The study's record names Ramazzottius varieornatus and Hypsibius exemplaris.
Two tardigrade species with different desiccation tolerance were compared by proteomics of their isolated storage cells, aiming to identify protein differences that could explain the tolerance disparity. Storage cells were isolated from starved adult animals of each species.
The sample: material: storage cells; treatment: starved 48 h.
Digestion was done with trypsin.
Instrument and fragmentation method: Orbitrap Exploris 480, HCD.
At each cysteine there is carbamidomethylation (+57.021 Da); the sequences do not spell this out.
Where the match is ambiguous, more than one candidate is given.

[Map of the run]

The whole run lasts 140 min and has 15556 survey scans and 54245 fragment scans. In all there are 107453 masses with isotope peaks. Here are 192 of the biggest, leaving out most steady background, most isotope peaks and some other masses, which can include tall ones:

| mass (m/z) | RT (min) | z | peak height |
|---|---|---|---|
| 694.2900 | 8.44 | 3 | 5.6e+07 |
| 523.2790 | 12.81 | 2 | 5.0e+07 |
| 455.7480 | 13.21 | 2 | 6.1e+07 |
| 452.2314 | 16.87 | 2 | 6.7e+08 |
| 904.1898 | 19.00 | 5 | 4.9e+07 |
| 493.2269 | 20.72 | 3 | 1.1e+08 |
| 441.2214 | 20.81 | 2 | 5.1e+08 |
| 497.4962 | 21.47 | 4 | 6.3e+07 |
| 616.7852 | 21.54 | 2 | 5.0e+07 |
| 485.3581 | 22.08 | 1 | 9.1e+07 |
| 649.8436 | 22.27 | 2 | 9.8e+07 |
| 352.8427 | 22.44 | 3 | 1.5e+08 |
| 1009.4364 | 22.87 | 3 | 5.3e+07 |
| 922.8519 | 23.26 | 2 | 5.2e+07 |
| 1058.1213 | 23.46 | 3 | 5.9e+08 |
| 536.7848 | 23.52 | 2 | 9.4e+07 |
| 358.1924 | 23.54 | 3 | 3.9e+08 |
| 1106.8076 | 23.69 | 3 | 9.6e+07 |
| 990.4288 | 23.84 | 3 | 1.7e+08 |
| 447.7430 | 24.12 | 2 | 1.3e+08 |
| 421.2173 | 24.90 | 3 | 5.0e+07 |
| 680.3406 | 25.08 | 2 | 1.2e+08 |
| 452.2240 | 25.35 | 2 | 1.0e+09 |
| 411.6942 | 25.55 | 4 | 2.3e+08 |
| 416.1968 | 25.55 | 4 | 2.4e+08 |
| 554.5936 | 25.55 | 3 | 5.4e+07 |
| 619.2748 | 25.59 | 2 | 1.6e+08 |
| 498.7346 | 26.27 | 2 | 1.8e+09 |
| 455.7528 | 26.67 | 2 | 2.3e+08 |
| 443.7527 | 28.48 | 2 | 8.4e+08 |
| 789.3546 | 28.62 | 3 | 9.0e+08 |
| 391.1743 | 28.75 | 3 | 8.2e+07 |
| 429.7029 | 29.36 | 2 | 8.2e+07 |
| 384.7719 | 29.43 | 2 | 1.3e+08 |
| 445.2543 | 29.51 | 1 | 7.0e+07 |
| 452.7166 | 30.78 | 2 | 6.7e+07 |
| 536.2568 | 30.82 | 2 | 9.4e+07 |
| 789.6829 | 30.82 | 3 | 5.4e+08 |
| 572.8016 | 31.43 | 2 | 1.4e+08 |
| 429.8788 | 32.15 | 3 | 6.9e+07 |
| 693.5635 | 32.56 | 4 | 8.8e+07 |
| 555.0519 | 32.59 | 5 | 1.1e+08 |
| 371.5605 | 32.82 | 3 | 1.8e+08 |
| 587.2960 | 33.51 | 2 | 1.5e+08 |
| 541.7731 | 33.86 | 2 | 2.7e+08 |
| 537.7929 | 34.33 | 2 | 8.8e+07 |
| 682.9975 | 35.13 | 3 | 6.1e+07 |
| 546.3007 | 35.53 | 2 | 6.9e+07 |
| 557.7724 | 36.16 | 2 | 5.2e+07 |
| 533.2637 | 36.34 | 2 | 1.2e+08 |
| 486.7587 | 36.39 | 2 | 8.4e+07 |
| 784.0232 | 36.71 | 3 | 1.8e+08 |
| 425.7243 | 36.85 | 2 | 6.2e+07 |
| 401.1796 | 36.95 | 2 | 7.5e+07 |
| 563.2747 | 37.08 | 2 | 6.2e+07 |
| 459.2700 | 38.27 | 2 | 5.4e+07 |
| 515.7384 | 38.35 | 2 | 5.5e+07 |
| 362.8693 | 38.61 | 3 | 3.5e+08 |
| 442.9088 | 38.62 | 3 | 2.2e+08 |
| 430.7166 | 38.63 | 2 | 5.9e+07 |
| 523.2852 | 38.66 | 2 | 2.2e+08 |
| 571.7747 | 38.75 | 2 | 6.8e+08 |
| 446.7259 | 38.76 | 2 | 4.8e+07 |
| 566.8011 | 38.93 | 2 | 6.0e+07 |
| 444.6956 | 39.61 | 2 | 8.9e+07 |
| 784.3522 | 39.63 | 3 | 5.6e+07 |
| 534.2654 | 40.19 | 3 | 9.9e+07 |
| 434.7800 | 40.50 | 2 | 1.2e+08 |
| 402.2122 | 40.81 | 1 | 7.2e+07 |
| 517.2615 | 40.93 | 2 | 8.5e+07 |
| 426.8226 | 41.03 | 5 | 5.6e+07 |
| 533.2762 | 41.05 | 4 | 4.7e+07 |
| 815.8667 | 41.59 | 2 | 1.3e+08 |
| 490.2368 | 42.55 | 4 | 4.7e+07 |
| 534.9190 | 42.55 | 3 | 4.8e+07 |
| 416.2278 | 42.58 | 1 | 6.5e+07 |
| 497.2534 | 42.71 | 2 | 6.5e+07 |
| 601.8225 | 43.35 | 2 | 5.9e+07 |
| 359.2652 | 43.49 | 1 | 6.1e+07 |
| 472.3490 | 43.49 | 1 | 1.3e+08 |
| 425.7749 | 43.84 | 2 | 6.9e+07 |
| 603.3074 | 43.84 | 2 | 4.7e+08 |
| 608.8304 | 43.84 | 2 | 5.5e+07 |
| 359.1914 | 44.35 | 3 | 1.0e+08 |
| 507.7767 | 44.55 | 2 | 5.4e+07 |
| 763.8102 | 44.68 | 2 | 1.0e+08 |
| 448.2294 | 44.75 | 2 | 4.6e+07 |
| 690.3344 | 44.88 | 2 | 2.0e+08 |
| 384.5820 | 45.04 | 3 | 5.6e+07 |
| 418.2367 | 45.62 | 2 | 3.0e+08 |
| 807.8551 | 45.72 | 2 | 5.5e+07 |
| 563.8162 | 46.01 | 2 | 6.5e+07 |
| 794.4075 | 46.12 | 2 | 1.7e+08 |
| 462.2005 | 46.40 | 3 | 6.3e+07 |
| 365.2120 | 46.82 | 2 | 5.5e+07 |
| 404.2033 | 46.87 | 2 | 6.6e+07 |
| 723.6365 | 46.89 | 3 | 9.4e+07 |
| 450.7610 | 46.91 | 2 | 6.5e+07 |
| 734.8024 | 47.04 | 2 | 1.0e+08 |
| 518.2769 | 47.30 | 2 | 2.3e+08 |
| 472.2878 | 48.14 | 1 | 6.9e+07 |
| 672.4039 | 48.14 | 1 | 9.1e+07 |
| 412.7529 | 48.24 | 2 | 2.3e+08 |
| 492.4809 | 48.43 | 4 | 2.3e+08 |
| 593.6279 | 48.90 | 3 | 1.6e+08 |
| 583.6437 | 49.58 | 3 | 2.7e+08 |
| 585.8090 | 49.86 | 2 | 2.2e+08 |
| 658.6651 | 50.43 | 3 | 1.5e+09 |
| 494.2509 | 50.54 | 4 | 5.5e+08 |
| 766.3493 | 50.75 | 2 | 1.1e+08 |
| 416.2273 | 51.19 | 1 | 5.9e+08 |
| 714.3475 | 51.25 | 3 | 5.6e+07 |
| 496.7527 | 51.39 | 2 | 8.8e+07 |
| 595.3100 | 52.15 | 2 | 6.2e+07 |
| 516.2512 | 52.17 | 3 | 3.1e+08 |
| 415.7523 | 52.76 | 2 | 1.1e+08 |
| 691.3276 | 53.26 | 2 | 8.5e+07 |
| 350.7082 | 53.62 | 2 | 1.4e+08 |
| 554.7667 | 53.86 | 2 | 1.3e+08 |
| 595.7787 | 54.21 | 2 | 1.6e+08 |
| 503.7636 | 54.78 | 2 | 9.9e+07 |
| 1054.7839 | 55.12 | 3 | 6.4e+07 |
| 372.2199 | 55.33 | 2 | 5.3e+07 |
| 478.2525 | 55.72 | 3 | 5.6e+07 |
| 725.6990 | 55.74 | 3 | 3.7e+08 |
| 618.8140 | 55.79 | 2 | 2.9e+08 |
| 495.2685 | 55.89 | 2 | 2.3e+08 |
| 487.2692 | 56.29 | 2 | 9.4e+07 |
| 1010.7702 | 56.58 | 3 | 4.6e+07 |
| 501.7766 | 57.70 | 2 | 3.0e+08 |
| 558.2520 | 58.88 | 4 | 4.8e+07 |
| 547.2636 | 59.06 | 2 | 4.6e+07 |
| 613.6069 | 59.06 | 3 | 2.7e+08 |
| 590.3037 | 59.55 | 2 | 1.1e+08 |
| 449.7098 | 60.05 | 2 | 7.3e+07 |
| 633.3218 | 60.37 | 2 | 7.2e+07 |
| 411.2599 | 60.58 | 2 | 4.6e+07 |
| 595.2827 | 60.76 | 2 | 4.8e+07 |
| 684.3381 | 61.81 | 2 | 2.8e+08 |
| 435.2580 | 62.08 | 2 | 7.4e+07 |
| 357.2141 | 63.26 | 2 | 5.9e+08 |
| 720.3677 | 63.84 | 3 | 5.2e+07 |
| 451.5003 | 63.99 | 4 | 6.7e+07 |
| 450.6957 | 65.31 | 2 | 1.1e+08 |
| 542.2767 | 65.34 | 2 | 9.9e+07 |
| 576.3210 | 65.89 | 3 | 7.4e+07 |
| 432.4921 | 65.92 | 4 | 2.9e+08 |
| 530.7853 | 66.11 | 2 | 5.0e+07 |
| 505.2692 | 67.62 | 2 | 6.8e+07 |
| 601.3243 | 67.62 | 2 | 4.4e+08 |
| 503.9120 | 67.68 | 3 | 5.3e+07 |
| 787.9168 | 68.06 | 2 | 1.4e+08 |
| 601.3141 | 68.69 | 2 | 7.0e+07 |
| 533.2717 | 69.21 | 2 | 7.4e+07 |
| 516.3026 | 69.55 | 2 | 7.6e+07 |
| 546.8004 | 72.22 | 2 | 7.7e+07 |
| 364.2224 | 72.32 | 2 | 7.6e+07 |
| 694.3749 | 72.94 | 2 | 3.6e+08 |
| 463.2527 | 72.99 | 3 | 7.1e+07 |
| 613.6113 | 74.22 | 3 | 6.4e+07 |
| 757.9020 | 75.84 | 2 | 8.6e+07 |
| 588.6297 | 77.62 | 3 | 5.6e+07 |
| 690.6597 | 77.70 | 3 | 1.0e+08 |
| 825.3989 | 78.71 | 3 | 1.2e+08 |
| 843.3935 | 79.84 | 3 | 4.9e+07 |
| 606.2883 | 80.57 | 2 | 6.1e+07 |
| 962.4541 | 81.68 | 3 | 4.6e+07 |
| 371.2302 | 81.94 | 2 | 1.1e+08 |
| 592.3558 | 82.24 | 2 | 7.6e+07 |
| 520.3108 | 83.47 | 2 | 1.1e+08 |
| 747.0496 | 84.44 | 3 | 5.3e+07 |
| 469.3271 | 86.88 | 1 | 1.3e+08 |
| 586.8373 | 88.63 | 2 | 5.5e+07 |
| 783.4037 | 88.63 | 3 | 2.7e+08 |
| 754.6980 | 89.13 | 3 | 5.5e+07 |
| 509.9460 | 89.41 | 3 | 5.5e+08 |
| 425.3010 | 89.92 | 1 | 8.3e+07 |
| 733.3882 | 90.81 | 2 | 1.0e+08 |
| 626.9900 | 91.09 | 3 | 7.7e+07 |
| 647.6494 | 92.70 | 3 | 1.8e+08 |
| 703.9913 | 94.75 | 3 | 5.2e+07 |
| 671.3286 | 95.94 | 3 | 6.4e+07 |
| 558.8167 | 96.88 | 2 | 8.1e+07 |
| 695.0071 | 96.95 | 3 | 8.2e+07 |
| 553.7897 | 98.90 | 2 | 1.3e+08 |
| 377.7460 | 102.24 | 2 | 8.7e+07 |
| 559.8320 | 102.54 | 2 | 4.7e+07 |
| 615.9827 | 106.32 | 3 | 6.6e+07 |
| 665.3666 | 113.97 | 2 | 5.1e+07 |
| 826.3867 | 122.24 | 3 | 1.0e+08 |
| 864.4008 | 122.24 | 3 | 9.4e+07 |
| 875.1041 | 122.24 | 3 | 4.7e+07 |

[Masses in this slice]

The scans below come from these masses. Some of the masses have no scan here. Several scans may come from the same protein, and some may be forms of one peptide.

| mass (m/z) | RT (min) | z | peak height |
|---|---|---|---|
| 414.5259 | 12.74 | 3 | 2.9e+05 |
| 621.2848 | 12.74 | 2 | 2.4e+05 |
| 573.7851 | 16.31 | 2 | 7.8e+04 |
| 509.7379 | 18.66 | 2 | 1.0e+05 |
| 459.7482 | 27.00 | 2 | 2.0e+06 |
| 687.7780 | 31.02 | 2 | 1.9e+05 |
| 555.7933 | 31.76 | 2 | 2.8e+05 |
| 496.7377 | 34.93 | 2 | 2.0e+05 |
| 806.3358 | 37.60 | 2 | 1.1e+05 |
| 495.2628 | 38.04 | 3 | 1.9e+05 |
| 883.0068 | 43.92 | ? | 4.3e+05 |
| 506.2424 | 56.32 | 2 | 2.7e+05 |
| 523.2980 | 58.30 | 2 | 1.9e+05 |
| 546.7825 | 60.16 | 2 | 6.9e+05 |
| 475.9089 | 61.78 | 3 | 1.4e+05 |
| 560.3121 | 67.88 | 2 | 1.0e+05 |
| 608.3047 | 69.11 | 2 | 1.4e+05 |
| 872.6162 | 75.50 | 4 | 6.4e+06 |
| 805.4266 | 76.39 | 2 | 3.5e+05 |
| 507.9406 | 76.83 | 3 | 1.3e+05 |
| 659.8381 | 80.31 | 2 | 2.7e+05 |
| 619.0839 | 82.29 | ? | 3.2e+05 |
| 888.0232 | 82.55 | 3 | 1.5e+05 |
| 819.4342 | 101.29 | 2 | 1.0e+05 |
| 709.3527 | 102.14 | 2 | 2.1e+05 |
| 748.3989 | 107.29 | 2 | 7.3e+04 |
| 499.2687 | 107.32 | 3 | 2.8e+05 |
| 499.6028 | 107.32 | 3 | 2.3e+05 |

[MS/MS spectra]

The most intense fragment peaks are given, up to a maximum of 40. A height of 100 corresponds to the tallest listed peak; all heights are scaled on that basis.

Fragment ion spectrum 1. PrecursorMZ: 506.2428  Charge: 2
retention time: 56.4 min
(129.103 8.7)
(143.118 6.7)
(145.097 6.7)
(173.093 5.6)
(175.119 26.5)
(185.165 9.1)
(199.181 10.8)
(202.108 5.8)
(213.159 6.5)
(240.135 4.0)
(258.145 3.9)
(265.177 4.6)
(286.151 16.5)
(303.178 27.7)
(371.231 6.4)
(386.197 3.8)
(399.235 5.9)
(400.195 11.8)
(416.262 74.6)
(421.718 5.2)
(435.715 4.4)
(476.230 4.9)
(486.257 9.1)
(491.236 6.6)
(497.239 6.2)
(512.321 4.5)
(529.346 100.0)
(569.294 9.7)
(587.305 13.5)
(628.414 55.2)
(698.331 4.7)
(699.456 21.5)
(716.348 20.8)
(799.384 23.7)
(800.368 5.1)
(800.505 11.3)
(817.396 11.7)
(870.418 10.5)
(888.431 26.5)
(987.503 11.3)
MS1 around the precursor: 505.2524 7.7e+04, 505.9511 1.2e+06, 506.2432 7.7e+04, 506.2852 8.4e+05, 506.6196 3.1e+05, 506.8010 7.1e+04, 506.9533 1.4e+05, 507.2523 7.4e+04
What each peak is: nothing assigned
Suggested sequence: no reliable match
Several fragments fit a peptide of similar m/z: KEIDTETAVLIQR, charge 3, m/z 505.95; its peaks: y1 175.119, b2 258.145, y2 303.178, b3 371.231, y3 416.262, b4 486.257, y4 529.346, b5 587.305, y5 628.414, y6 699.456, b6 716.348, b7 817.396, b8 888.431, b9 987.503

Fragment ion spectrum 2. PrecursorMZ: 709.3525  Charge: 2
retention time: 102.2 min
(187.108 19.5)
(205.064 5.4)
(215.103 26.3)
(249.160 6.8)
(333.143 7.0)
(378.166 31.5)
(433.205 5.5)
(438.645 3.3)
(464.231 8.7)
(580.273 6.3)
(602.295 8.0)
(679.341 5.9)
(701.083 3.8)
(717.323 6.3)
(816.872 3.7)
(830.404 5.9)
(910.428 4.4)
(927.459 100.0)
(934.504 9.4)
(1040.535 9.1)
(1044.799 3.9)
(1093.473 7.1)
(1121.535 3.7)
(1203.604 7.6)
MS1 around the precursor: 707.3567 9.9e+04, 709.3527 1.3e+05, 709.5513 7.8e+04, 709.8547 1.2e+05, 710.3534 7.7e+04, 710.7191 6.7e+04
What each peak is:
m/z 187.108: a2
m/z 215.103: b2
m/z 378.166: b3
m/z 464.231: y7^2+
m/z 602.295: y4
m/z 717.323: y5
m/z 830.404: y6
m/z 910.428: y7-NH3
m/z 927.459: y7
m/z 1040.535: y8
m/z 1203.604: y9
Suggested sequence: DVYIPLDYYTR (0.99)

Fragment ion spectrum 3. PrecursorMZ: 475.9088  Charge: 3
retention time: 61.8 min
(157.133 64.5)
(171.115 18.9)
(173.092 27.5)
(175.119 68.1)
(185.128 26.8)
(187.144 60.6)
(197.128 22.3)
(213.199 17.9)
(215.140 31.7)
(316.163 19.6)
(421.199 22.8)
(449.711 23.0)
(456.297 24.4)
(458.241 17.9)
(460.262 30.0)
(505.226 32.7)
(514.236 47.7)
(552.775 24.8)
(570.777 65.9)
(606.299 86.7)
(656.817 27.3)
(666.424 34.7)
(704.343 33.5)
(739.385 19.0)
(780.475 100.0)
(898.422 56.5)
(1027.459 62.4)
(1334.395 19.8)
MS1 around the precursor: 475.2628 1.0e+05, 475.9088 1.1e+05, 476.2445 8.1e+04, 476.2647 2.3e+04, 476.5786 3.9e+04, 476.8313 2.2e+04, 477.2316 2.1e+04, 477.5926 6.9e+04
What each peak is:
m/z 157.133: internal-AL-CO
m/z 173.092: internal-TA
m/z 175.119: y1
m/z 185.128: internal-AL
m/z 187.144: a2
m/z 197.128: b2-H2O
m/z 215.140: b2
m/z 421.199: y6^2+
m/z 449.711: y7^2+
m/z 460.262: y3
m/z 505.226: y8-H2O^2+
m/z 514.236: y8^2+
m/z 570.777: y9^2+
m/z 606.299: y10^2+
m/z 656.817: y11^2+
m/z 704.343: y5
m/z 898.422: y7
m/z 1027.459: y8
Suggested sequence: LTALEGHEDWVR (0.99)

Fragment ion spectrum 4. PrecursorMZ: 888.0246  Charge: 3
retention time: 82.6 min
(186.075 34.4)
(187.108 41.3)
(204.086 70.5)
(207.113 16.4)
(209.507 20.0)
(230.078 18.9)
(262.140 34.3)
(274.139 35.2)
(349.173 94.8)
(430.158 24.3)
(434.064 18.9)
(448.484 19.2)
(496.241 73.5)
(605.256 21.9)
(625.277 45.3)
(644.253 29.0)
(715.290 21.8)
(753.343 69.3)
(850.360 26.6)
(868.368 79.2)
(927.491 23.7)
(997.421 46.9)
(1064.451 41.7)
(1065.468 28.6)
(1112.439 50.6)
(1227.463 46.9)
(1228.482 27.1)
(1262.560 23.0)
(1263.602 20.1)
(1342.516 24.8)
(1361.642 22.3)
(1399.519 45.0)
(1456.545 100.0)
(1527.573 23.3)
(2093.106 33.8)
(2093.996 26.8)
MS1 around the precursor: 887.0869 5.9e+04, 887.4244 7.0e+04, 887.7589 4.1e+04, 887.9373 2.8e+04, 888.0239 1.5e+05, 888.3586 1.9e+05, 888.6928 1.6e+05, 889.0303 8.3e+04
What each peak is:
m/z 187.108: b2
m/z 230.078: internal-GGD
m/z 262.140: y2
m/z 274.139: b3
m/z 349.173: y3
m/z 496.241: y4
m/z 625.277: y5
m/z 753.343: y7
m/z 850.360: b9
m/z 868.368: y8
m/z 997.421: y9
m/z 1064.451: b11
m/z 1112.439: y10
m/z 1227.463: y11
m/z 1399.519: y13
m/z 1456.545: y14
m/z 1527.573: y15
Suggested sequence: SVSFAGADDVDAAGGDDDEDGAEFSDK (0.99)

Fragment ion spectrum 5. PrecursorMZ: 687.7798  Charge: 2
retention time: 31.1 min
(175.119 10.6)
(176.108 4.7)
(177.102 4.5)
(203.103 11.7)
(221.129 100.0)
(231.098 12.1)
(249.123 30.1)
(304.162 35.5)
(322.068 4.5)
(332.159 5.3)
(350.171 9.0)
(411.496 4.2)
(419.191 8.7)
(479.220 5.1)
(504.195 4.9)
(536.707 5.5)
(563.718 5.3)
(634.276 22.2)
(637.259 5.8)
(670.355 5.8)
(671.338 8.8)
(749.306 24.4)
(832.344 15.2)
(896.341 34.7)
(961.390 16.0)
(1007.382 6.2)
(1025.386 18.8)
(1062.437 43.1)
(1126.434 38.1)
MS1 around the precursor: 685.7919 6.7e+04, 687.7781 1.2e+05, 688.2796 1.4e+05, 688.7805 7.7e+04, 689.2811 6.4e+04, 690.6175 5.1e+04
What each peak is:
m/z 175.119: y1
m/z 203.103: internal-TE-CO
m/z 221.129: a2
m/z 231.098: internal-TE
m/z 249.123: b2
m/z 304.162: y2
m/z 332.159: b3-H2O
m/z 350.171: b3
m/z 419.191: y3
m/z 479.220: b4
m/z 504.195: y8-H2O^2+
m/z 563.718: y9^2+
m/z 634.276: y5
m/z 637.259: y10^2+
m/z 749.306: y6
m/z 832.344: y7-CH4SO
m/z 896.341: y7
m/z 961.390: y8-CH4SO
m/z 1007.382: y8-H2O
m/z 1025.386: y8
m/z 1062.437: y9-CH4SO
m/z 1126.434: y9
Suggested sequence: TFTEM(ox)DSQDER (0.99)

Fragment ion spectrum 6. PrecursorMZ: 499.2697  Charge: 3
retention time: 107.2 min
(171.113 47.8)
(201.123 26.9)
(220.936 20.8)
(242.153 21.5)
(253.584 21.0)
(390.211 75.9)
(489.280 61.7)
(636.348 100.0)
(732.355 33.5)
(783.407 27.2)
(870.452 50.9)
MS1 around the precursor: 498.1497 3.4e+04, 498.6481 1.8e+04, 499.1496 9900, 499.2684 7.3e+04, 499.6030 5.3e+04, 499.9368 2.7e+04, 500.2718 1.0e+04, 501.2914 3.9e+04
What each peak is:
m/z 171.113: b2
m/z 242.153: internal-IQ
m/z 390.211: y3
m/z 489.280: y4
m/z 636.348: y5
m/z 870.452: y7
Suggested sequence: AVVDIQSFFVSQR (0.99)

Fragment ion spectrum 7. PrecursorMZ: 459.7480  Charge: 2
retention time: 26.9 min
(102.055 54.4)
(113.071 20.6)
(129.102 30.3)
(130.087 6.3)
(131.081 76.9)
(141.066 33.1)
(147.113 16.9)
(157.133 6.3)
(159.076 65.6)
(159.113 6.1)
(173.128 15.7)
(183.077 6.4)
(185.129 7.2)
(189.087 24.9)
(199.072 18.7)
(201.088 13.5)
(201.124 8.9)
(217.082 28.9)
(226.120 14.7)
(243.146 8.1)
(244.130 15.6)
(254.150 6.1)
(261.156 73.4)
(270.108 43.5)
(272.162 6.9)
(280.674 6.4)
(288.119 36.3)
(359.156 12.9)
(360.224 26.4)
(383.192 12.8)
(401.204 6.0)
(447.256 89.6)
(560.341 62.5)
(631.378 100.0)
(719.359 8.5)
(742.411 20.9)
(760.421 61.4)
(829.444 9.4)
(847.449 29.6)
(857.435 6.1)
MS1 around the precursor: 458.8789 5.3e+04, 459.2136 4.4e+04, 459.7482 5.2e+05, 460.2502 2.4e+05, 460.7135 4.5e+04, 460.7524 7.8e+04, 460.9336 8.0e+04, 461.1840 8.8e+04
What each peak is:
m/z 102.055: Imm-E
m/z 129.102: y1-H2O
m/z 130.087: y1-NH3
m/z 131.081: a2
m/z 141.066: b2-H2O
m/z 147.113: y1
m/z 157.133: internal-AL-CO
m/z 159.076: b2
m/z 173.128: internal-LS-CO
m/z 183.077: internal-EA-H2O
m/z 185.129: internal-AL
m/z 189.087: internal-SE-CO
m/z 199.072: internal-SE-H2O
m/z 201.088: internal-EA
m/z 201.124: internal-LS
m/z 217.082: internal-SE
m/z 243.146: y2-H2O
m/z 244.130: y2-NH3
m/z 261.156: y2
m/z 270.108: b3-H2O
m/z 272.162: y5-NH3^2+
m/z 280.674: y5^2+
m/z 288.119: b3
m/z 359.156: b4
m/z 360.224: y3
m/z 401.204: internal-SEAL
m/z 447.256: y4
m/z 560.341: y5
m/z 631.378: y6
m/z 742.411: y7-H2O
m/z 760.421: y7
m/z 829.444: y8-H2O
m/z 847.449: y8
Suggested sequence: ASEALSVNK (0.99)

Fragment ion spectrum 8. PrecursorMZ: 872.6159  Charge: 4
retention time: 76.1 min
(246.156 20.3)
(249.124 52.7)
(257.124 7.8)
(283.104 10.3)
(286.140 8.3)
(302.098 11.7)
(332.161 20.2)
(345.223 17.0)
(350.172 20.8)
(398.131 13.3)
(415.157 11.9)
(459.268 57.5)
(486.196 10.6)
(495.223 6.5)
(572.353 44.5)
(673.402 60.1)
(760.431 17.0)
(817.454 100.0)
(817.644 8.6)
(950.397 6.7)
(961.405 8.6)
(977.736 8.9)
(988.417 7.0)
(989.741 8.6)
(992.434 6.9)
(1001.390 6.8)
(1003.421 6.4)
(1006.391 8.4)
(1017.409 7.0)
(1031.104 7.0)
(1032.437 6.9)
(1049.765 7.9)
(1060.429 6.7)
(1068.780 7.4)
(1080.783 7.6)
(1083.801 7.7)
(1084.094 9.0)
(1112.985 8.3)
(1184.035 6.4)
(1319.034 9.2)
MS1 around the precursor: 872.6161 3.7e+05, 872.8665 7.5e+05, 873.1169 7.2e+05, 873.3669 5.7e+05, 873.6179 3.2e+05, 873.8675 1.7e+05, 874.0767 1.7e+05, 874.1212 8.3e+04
What each peak is: nothing assigned
Suggested sequence: no confident match

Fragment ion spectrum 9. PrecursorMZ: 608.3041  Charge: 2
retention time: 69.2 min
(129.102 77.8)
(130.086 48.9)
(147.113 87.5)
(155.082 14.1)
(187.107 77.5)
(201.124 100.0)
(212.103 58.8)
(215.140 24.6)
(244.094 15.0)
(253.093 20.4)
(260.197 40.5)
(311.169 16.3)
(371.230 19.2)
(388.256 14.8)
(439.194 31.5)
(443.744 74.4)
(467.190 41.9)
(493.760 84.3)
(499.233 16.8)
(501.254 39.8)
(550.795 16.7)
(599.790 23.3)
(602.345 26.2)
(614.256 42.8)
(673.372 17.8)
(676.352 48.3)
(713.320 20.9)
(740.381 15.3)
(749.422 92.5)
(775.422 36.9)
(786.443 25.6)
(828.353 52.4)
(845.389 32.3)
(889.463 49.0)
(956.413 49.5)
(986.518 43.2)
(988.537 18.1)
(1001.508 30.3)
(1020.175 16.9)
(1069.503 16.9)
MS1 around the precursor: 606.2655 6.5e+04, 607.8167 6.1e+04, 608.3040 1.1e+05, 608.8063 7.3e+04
What each peak is:
m/z 129.102: y1-H2O
m/z 130.086: y1-NH3
m/z 147.113: y1
m/z 187.107: a2
m/z 244.094: internal-DQ
m/z 253.093: internal-DH
m/z 260.197: y2
m/z 371.230: y3-NH3
m/z 388.256: y3
m/z 439.194: a4
m/z 443.744: y7^2+
m/z 467.190: b4
m/z 499.233: internal-VDHF
m/z 501.254: y8^2+
m/z 550.795: y9^2+
m/z 599.790: p-NH3^2+
m/z 602.345: y5
m/z 614.256: b5
m/z 713.320: b6
m/z 749.422: y6
m/z 828.353: b7
m/z 956.413: b8
m/z 1001.508: y8
m/z 1069.503: b9
Suggested sequence: DVDHFVDQLK (0.99)

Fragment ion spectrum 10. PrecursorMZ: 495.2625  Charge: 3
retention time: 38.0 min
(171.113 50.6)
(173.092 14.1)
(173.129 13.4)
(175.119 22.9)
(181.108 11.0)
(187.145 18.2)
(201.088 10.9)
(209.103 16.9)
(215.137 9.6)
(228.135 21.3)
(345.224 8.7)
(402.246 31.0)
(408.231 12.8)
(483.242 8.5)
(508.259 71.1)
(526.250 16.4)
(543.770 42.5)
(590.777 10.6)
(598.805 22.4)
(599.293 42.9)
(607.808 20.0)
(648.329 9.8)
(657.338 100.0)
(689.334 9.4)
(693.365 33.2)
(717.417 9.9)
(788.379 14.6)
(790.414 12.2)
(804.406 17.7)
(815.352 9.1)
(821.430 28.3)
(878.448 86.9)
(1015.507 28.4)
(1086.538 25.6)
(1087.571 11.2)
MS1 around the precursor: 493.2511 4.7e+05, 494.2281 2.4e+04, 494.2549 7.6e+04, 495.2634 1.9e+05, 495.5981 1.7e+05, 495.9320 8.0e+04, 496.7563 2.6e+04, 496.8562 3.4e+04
What each peak is:
m/z 171.113: b2
m/z 175.119: y1
m/z 181.108: internal-AH-CO
m/z 209.103: internal-AH
m/z 228.135: internal-VQ
m/z 345.224: y3
m/z 402.246: y4
m/z 508.259: y10^2+
m/z 543.770: y11^2+
m/z 598.805: y12-H2O^2+
m/z 599.293: y12-NH3^2+
m/z 607.808: y12^2+
m/z 648.329: y13-H2O^2+
m/z 657.338: y13^2+
m/z 693.365: y7
m/z 804.406: y8-NH3
m/z 821.430: y8
m/z 878.448: b9
m/z 1015.507: y10
m/z 1086.538: y11
Suggested sequence: AVVQAHGQSGFGVAR (0.99)

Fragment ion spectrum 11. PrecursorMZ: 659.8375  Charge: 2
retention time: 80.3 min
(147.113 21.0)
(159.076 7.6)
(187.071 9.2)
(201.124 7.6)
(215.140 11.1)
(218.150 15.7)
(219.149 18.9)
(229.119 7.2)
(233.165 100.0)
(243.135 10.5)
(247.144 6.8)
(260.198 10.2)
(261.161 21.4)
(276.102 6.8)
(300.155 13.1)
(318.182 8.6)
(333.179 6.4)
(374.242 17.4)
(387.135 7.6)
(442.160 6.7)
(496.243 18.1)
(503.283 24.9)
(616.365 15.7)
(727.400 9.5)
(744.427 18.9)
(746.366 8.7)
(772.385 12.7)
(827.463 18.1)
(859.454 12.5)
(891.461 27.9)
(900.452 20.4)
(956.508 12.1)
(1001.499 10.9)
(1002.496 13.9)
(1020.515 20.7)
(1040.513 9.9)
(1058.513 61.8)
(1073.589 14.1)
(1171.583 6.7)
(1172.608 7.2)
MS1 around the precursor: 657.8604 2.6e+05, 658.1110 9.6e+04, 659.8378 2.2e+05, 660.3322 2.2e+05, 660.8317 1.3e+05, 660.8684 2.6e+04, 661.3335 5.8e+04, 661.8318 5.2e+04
What each peak is:
m/z 147.113: y1
m/z 159.076: internal-GT
m/z 187.071: internal-DA
m/z 201.124: y2-NH3
m/z 218.150: y2
m/z 233.165: a2
m/z 261.161: b2
m/z 318.182: b3
m/z 333.179: y3
m/z 442.160: internal-YYD
m/z 496.243: y4
m/z 772.385: y6
m/z 900.452: y8
m/z 1001.499: y9
m/z 1040.513: y10-H2O
m/z 1058.513: y10
m/z 1171.583: y11
Suggested sequence: FLGTGALYYDAK (0.99)

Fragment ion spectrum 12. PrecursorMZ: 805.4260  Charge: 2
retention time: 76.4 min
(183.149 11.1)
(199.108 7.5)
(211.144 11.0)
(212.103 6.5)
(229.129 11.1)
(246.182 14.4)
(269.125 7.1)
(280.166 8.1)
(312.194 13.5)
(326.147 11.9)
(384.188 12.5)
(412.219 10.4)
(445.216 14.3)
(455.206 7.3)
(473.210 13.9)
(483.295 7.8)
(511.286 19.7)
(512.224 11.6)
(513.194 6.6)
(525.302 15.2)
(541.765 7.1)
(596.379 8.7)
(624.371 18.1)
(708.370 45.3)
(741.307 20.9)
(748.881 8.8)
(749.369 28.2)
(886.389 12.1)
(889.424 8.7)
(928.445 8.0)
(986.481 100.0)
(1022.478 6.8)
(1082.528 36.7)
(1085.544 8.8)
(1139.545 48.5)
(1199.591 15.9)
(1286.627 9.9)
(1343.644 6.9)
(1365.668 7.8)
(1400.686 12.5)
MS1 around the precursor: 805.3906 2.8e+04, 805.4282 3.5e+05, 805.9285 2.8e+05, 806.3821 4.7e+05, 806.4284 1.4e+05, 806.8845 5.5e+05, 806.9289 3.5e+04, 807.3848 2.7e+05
What each peak is:
m/z 183.149: a2
m/z 211.144: b2
m/z 246.182: y2
m/z 312.194: b3
m/z 412.219: internal-PTVN
m/z 445.216: y8^2+
m/z 511.286: internal-PTVNV
m/z 513.194: internal-PGQDD
m/z 525.302: b5
m/z 596.379: a6
m/z 624.371: b6
m/z 748.881: y14^2+
m/z 889.424: y8
m/z 986.481: y9
m/z 1085.544: y10
m/z 1199.591: y11
Suggested sequence: IPTVNVPGQDDIDVK (0.99)

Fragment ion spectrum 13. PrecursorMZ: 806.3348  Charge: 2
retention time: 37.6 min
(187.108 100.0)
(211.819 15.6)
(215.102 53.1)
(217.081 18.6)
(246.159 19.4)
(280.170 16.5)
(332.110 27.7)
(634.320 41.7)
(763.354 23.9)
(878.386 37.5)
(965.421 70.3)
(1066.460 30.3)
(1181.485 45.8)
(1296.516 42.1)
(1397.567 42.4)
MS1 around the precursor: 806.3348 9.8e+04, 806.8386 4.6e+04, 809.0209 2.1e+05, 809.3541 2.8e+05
What each peak is:
m/z 187.108: a2
m/z 215.102: b2
m/z 217.081: internal-TD
m/z 246.159: y2
m/z 332.110: internal-TDD
m/z 634.320: y6
m/z 763.354: y7
m/z 878.386: y8
m/z 965.421: y9
m/z 1066.460: y10
m/z 1181.485: y11
m/z 1296.516: y12
m/z 1397.567: y13
Suggested sequence: DVTDDTSDESTAEAR (0.99)

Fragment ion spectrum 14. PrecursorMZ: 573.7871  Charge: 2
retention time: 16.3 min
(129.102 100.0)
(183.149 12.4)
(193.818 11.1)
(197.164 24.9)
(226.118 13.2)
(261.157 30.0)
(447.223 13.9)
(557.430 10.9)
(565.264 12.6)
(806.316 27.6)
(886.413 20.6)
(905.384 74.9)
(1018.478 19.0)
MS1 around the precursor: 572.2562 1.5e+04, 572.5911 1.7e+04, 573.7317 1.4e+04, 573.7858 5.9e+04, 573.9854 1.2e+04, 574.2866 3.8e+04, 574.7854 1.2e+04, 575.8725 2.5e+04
What each peak is:
m/z 129.102: y1-H2O
m/z 261.157: y2
m/z 447.223: y4
m/z 565.264: p-NH3^2+
m/z 806.316: y7
m/z 886.413: b8
m/z 905.384: y8
m/z 1018.478: y9
Suggested sequence: KIVDEDADNK (0.99)

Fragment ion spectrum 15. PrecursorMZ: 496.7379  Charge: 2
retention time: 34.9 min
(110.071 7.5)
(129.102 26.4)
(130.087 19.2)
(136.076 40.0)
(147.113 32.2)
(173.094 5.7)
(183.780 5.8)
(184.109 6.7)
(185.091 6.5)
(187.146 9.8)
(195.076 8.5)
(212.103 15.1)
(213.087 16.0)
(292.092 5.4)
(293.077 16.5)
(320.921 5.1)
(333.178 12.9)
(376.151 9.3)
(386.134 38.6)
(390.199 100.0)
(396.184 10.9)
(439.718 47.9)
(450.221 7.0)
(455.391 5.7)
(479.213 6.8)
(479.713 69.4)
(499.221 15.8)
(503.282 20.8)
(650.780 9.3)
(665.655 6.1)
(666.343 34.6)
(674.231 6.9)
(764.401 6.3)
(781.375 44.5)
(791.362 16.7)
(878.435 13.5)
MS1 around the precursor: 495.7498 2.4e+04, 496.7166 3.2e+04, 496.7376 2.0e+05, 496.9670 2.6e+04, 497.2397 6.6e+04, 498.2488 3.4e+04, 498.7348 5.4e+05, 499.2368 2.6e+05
What each peak is:
m/z 129.102: y1-H2O
m/z 130.087: y1-NH3
m/z 136.076: Imm-Y
m/z 147.113: y1
m/z 184.109: a2
m/z 185.091: internal-PD-CO
m/z 195.076: b2-NH3
m/z 212.103: b2
m/z 213.087: internal-PD
m/z 333.178: y3
m/z 376.151: internal-PDY
m/z 390.199: y4
m/z 439.718: y8^2+
m/z 503.282: y5
m/z 666.343: y6
m/z 781.375: y7
m/z 878.435: y8
Suggested sequence: NPDYIGGEK (0.99)

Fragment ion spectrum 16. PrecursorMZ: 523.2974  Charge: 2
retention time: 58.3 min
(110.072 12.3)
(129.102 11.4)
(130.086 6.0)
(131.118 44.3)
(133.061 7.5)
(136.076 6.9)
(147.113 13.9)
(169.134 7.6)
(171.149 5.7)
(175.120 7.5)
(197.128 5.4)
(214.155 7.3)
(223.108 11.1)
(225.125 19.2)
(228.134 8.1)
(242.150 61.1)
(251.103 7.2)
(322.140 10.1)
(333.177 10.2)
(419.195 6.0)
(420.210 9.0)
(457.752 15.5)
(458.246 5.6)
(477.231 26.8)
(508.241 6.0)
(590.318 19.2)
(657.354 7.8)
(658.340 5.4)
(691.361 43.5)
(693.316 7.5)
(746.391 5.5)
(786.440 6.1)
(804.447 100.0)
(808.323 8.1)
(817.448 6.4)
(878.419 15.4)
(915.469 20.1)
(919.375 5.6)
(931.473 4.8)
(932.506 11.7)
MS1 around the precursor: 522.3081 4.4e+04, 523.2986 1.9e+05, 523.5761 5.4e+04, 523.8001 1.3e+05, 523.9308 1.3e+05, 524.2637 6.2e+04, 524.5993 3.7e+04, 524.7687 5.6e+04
What each peak is:
m/z 129.102: y1-H2O
m/z 130.086: y1-NH3
m/z 147.113: y1
m/z 214.155: a2
m/z 225.125: b2-NH3
m/z 242.150: b2
m/z 333.177: y3
m/z 420.210: y4
m/z 457.752: y9-H2O^2+
m/z 458.246: y9-NH3^2+
m/z 477.231: y5
m/z 590.318: y6
m/z 691.361: y7
m/z 786.440: y8-H2O
m/z 804.447: y8
m/z 932.506: y9
Suggested sequence: LQLTLGSGEK (0.99)

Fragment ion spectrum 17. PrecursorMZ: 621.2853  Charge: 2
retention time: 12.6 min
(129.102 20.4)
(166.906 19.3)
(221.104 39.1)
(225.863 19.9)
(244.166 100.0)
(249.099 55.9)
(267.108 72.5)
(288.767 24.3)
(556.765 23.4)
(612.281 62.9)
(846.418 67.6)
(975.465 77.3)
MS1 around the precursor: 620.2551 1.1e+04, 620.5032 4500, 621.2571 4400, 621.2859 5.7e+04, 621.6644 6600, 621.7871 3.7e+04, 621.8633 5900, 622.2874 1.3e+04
What each peak is:
m/z 129.102: y1-H2O
m/z 244.166: y2
m/z 249.099: b2-H2O
m/z 267.108: b2
m/z 556.765: y10^2+
m/z 612.281: p-H2O^2+
m/z 846.418: y8
m/z 975.465: y9
Suggested sequence: EHEAEETTAPK (0.90)

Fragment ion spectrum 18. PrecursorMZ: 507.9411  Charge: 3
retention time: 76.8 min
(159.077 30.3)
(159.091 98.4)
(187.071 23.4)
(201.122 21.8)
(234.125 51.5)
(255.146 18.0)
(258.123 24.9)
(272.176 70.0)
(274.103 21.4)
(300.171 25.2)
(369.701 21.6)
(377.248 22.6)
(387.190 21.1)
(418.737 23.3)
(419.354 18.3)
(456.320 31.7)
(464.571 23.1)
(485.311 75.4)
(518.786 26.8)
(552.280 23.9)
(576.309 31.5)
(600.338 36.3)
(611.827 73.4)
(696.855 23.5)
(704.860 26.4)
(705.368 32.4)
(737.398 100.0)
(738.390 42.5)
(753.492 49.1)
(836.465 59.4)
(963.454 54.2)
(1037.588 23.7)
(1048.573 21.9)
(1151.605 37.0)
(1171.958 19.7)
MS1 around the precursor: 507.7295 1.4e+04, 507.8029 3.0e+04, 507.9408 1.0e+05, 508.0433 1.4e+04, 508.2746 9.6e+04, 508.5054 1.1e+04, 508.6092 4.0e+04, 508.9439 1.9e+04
What each peak is:
m/z 159.077: internal-AD-CO
m/z 159.091: Imm-W
m/z 187.071: internal-AD
m/z 201.122: internal-SL
m/z 258.123: internal-WA
m/z 272.176: a2
m/z 274.103: internal-ADS
m/z 300.171: b2
m/z 387.190: internal-ADSL
m/z 418.737: y8^2+
m/z 485.311: y5
m/z 576.309: y11^2+
m/z 600.338: y6
m/z 611.827: y12^2+
m/z 704.860: y13^2+
m/z 705.368: y13^2+ isotope
m/z 737.398: y7
m/z 836.465: y8
m/z 1151.605: y11
Suggested sequence: IWADSLVHDGPALK (0.99)

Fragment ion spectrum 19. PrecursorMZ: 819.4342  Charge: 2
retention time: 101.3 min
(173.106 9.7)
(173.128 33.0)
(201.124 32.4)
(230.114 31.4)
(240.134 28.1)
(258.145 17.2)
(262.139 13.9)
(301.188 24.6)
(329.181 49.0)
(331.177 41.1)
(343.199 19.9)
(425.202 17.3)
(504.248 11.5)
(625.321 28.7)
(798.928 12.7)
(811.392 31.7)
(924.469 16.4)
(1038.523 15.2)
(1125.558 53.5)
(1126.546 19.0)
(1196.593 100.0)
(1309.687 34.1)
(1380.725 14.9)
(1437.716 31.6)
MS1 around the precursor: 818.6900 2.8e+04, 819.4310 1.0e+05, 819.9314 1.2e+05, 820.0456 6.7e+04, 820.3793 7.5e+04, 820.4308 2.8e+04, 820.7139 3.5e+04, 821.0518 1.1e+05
What each peak is:
m/z 173.128: a2
m/z 201.124: b2
m/z 230.114: internal-TGA
m/z 240.134: b3-H2O
m/z 258.145: b3
m/z 262.139: y2
m/z 301.188: a4
m/z 329.181: b4
m/z 343.199: internal-TGAI
m/z 425.202: y3
m/z 625.321: y5
m/z 811.392: y6
m/z 924.469: y7
m/z 1038.523: y8
m/z 1125.558: y9
m/z 1196.593: y10
m/z 1309.687: y11
m/z 1380.725: y12
m/z 1437.716: y13
Suggested sequence: VTGAIASNIWSLYDK (0.99)

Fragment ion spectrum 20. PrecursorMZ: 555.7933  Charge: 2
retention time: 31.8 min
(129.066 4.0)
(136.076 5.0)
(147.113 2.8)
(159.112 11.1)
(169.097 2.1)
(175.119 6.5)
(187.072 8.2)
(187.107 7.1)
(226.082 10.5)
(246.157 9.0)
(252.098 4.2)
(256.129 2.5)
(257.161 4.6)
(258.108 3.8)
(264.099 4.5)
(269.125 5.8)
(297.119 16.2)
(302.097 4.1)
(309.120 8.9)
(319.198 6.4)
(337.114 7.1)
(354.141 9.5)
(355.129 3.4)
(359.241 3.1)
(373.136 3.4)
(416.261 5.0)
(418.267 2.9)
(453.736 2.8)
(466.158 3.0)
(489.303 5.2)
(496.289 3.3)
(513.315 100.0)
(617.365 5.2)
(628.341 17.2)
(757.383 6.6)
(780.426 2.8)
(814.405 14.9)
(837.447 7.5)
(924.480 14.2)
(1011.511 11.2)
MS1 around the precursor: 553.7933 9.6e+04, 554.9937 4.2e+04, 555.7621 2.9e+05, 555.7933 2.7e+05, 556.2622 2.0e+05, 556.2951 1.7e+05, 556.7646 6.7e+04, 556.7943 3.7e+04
What each peak is:
m/z 136.076: Imm-Y
m/z 147.113: y1
m/z 159.112: a2
m/z 169.097: b2-H2O
m/z 187.107: b2
m/z 256.129: b3-H2O
m/z 319.198: y3
m/z 418.267: y4
m/z 453.736: y9-H2O^2+
m/z 489.303: y5
m/z 617.365: y6
m/z 780.426: y7
m/z 837.447: y8
m/z 924.480: y9
m/z 1011.511: y10
Suggested sequence: VSSGYQAVTAK (0.99)

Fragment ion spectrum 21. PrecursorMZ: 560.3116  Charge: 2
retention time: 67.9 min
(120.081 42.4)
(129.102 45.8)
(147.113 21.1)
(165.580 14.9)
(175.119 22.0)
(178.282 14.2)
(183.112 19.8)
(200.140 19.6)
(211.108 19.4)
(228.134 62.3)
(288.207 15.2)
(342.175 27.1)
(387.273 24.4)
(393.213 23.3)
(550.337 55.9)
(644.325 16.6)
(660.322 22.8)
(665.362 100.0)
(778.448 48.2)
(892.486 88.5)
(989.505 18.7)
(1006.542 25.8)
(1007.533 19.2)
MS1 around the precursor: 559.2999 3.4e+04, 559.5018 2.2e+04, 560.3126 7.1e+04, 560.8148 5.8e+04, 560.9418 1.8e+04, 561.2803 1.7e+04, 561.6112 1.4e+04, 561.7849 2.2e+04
What each peak is:
m/z 175.119: y1
m/z 200.140: a2
m/z 211.108: b2-NH3
m/z 228.134: b2
m/z 288.207: y2
m/z 342.175: b3
m/z 387.273: y3
m/z 550.337: y4
m/z 665.362: y5
m/z 778.448: y6
m/z 892.486: y7
m/z 989.505: y8-NH3
m/z 1006.542: y8
Suggested sequence: LNNIDYVIR (0.99)

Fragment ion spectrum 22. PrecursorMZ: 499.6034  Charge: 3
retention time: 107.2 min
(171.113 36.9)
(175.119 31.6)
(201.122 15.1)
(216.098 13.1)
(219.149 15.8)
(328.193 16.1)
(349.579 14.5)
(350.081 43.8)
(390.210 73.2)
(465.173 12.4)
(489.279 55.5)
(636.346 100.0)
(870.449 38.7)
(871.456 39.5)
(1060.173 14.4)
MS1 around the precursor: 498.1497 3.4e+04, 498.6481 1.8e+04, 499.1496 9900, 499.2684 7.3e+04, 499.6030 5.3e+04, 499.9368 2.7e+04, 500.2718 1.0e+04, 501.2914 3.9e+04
What each peak is:
m/z 171.113: b2
m/z 175.119: y1
m/z 216.098: internal-QS
m/z 390.210: y3
m/z 489.279: y4
m/z 636.346: y5
m/z 870.449: y7
m/z 871.456: y7 isotope
Suggested sequence: AVVDIQSFFVSQR as its M+1 isotope (0.99)

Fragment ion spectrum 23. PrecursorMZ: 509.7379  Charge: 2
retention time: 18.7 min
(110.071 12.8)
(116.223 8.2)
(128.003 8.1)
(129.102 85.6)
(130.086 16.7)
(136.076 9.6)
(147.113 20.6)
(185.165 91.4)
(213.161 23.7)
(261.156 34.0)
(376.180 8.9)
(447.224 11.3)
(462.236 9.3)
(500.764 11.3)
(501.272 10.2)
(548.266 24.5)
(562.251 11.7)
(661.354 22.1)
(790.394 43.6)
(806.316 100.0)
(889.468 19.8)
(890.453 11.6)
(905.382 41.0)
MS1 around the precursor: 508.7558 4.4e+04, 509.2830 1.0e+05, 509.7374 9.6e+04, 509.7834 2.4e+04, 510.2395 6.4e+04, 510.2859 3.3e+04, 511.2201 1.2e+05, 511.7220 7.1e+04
Relative to scan 14, the neutral mass is about 128.10 Da lighter. Recurring here: that scan's y2, y4, y7 and y8.
What each peak is:
m/z 129.102: y1-H2O
m/z 130.086: y1-NH3
m/z 147.113: y1
m/z 185.165: a2
m/z 213.161: b2
m/z 261.156: y2
m/z 376.180: y3
m/z 447.224: y4
m/z 562.251: y5
m/z 806.316: y7
m/z 905.382: y8
Suggested sequence: IVDEDADNK (0.99)

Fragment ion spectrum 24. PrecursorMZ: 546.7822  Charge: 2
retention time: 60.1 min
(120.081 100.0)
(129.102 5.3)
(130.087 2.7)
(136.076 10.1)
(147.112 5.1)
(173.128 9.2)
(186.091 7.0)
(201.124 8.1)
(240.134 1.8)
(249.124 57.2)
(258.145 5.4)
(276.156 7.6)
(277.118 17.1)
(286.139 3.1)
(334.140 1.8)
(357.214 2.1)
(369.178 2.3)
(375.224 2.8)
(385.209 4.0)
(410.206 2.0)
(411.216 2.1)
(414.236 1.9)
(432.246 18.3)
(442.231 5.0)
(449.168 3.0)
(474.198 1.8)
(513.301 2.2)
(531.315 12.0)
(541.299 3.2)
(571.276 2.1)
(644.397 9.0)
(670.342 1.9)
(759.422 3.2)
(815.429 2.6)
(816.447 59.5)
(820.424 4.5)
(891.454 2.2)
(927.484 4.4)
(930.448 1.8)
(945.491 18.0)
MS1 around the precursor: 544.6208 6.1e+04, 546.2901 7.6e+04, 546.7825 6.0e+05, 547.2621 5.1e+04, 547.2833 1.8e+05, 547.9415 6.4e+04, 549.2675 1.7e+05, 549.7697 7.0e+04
What each peak is:
m/z 120.081: Imm-F
m/z 129.102: y1-H2O
m/z 130.087: y1-NH3
m/z 147.112: y1
m/z 249.124: a2
m/z 258.145: y2-H2O
m/z 276.156: y2
m/z 277.118: b2
m/z 286.139: internal-GDI
m/z 334.140: b3
m/z 357.214: y3-H2O
m/z 375.224: y3
m/z 385.209: internal-GDIV
m/z 414.236: y4-H2O
m/z 432.246: y4
m/z 449.168: b4
m/z 513.301: y5-H2O
m/z 531.315: y5
m/z 644.397: y6
m/z 759.422: y7
m/z 816.447: y8
m/z 927.484: y9-H2O
m/z 945.491: y9
Suggested sequence: FEGDIVGVEK (0.99)

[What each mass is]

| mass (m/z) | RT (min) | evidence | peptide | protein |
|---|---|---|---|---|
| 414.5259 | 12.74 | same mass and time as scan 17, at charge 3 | EHEAEETTAPK | Eukaryotic translation initiation factor 2 subunit 2 (A0A1D1W3U8) |
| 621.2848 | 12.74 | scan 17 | EHEAEETTAPK | Eukaryotic translation initiation factor 2 subunit 2 (A0A1D1W3U8) |
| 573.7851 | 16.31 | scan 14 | KIVDEDADNK | Eukaryotic translation initiation factor 2 subunit 2 (A0A1D1W3U8) |
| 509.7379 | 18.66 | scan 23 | IVDEDADNK | Eukaryotic translation initiation factor 2 subunit 2 (A0A1D1W3U8) |
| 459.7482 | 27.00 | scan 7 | ASEALSVNK | Uncharacterized protein (A0A1D1UUB1) |
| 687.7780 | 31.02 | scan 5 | TFTEM(ox)DSQDER | Coatomer subunit delta (A0A1D1VG05) |
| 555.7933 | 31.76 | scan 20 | VSSGYQAVTAK | Eukaryotic translation initiation factor 2 subunit 2 (A0A1D1W3U8) |
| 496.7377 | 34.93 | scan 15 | NPDYIGGEK | Eukaryotic translation initiation factor 2 subunit 2 (A0A1D1W3U8) |
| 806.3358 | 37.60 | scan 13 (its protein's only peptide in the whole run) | DVTDDTSDESTAEAR | Uncharacterized protein (A0A1D1VYD6) (rests on one peptide) |
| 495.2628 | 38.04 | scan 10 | AVVQAHGQSGFGVAR | Uncharacterized protein (A0A1D1UTE9) |
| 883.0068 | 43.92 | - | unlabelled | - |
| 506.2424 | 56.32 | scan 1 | unlabelled | - |
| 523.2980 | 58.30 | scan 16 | LQLTLGSGEK | Coatomer subunit delta (A0A1D1VG05) |
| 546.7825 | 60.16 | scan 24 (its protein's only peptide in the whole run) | FEGDIVGVEK | Metalloendopeptidase (A0A1D1UWZ9) (rests on one peptide) |
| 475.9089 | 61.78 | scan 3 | LTALEGHEDWVR | Elongator complex protein 2 (A0A1D1VKH2) |
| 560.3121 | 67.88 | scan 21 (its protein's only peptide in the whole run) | LNNIDYVIR | protein-serine/threonine phosphatase (A0A1D1VZD3) (rests on one peptide) |
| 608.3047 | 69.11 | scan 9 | DVDHFVDQLK | Coatomer subunit delta (A0A1D1VG05) |
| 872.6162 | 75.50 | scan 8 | unlabelled | - |
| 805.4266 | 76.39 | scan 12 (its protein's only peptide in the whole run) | IPTVNVPGQDDIDVK | Attacin C-terminal domain-containing protein (A0A1D1VFZ1) (rests on one peptide) |
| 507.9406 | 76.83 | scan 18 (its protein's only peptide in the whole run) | IWADSLVHDGPALK | 2-amino-3-carboxymuconate-6-semialdehyde decarboxylase (A0A1D1VLH0) (rests on one peptide) |
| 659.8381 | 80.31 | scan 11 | FLGTGALYYDAK | Uncharacterized protein (A0A1D1UUB1) |
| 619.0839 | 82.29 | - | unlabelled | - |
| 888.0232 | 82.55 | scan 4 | SVSFAGADDVDAAGGDDDEDGAEFSDK | Eukaryotic translation initiation factor 2 subunit 2 (A0A1D1W3U8) |
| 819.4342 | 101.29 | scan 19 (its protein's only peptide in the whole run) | VTGAIASNIWSLYDK | Ragulator complex protein LAMTOR2 homolog (A0A1D1UHE3) (rests on one peptide) |
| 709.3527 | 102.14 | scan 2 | DVYIPLDYYTR | RRM domain-containing protein (A0A1D1UR54) |
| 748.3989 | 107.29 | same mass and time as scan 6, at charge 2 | AVVDIQSFFVSQR | Uncharacterized protein (A0A1D1UTE9) |
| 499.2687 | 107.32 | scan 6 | AVVDIQSFFVSQR | Uncharacterized protein (A0A1D1UTE9) |
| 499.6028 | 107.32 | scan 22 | AVVDIQSFFVSQR as its M+1 isotope | Uncharacterized protein (A0A1D1UTE9) |

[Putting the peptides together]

- Scans 4, 14, 15, 17, 20 and 23: 6 peptides of Eukaryotic translation initiation factor 2 subunit 2 (RvY_16734-1, A0A1D1W3U8). These scans cover residues 75-95, 140-166, 210-218 and 335-345 of its 354 residues.
- Scans 5, 9 and 16: 3 peptides of Coatomer subunit delta (RvY_11383-1, A0A1D1VG05). These scans cover residues 132-142, 231-240 and 314-323 of its 511 residues.
- Scans 6, 10 and 22: 2 peptides of Uncharacterized protein (RvY_03981, A0A1D1UTE9). These scans cover residues 65-79 and 132-144 of its 261 residues.
- Scans 7 and 11: 2 peptides of Uncharacterized protein (RvY_04191, A0A1D1UUB1). These scans cover residues 46-54 and 370-381 of its 487 residues.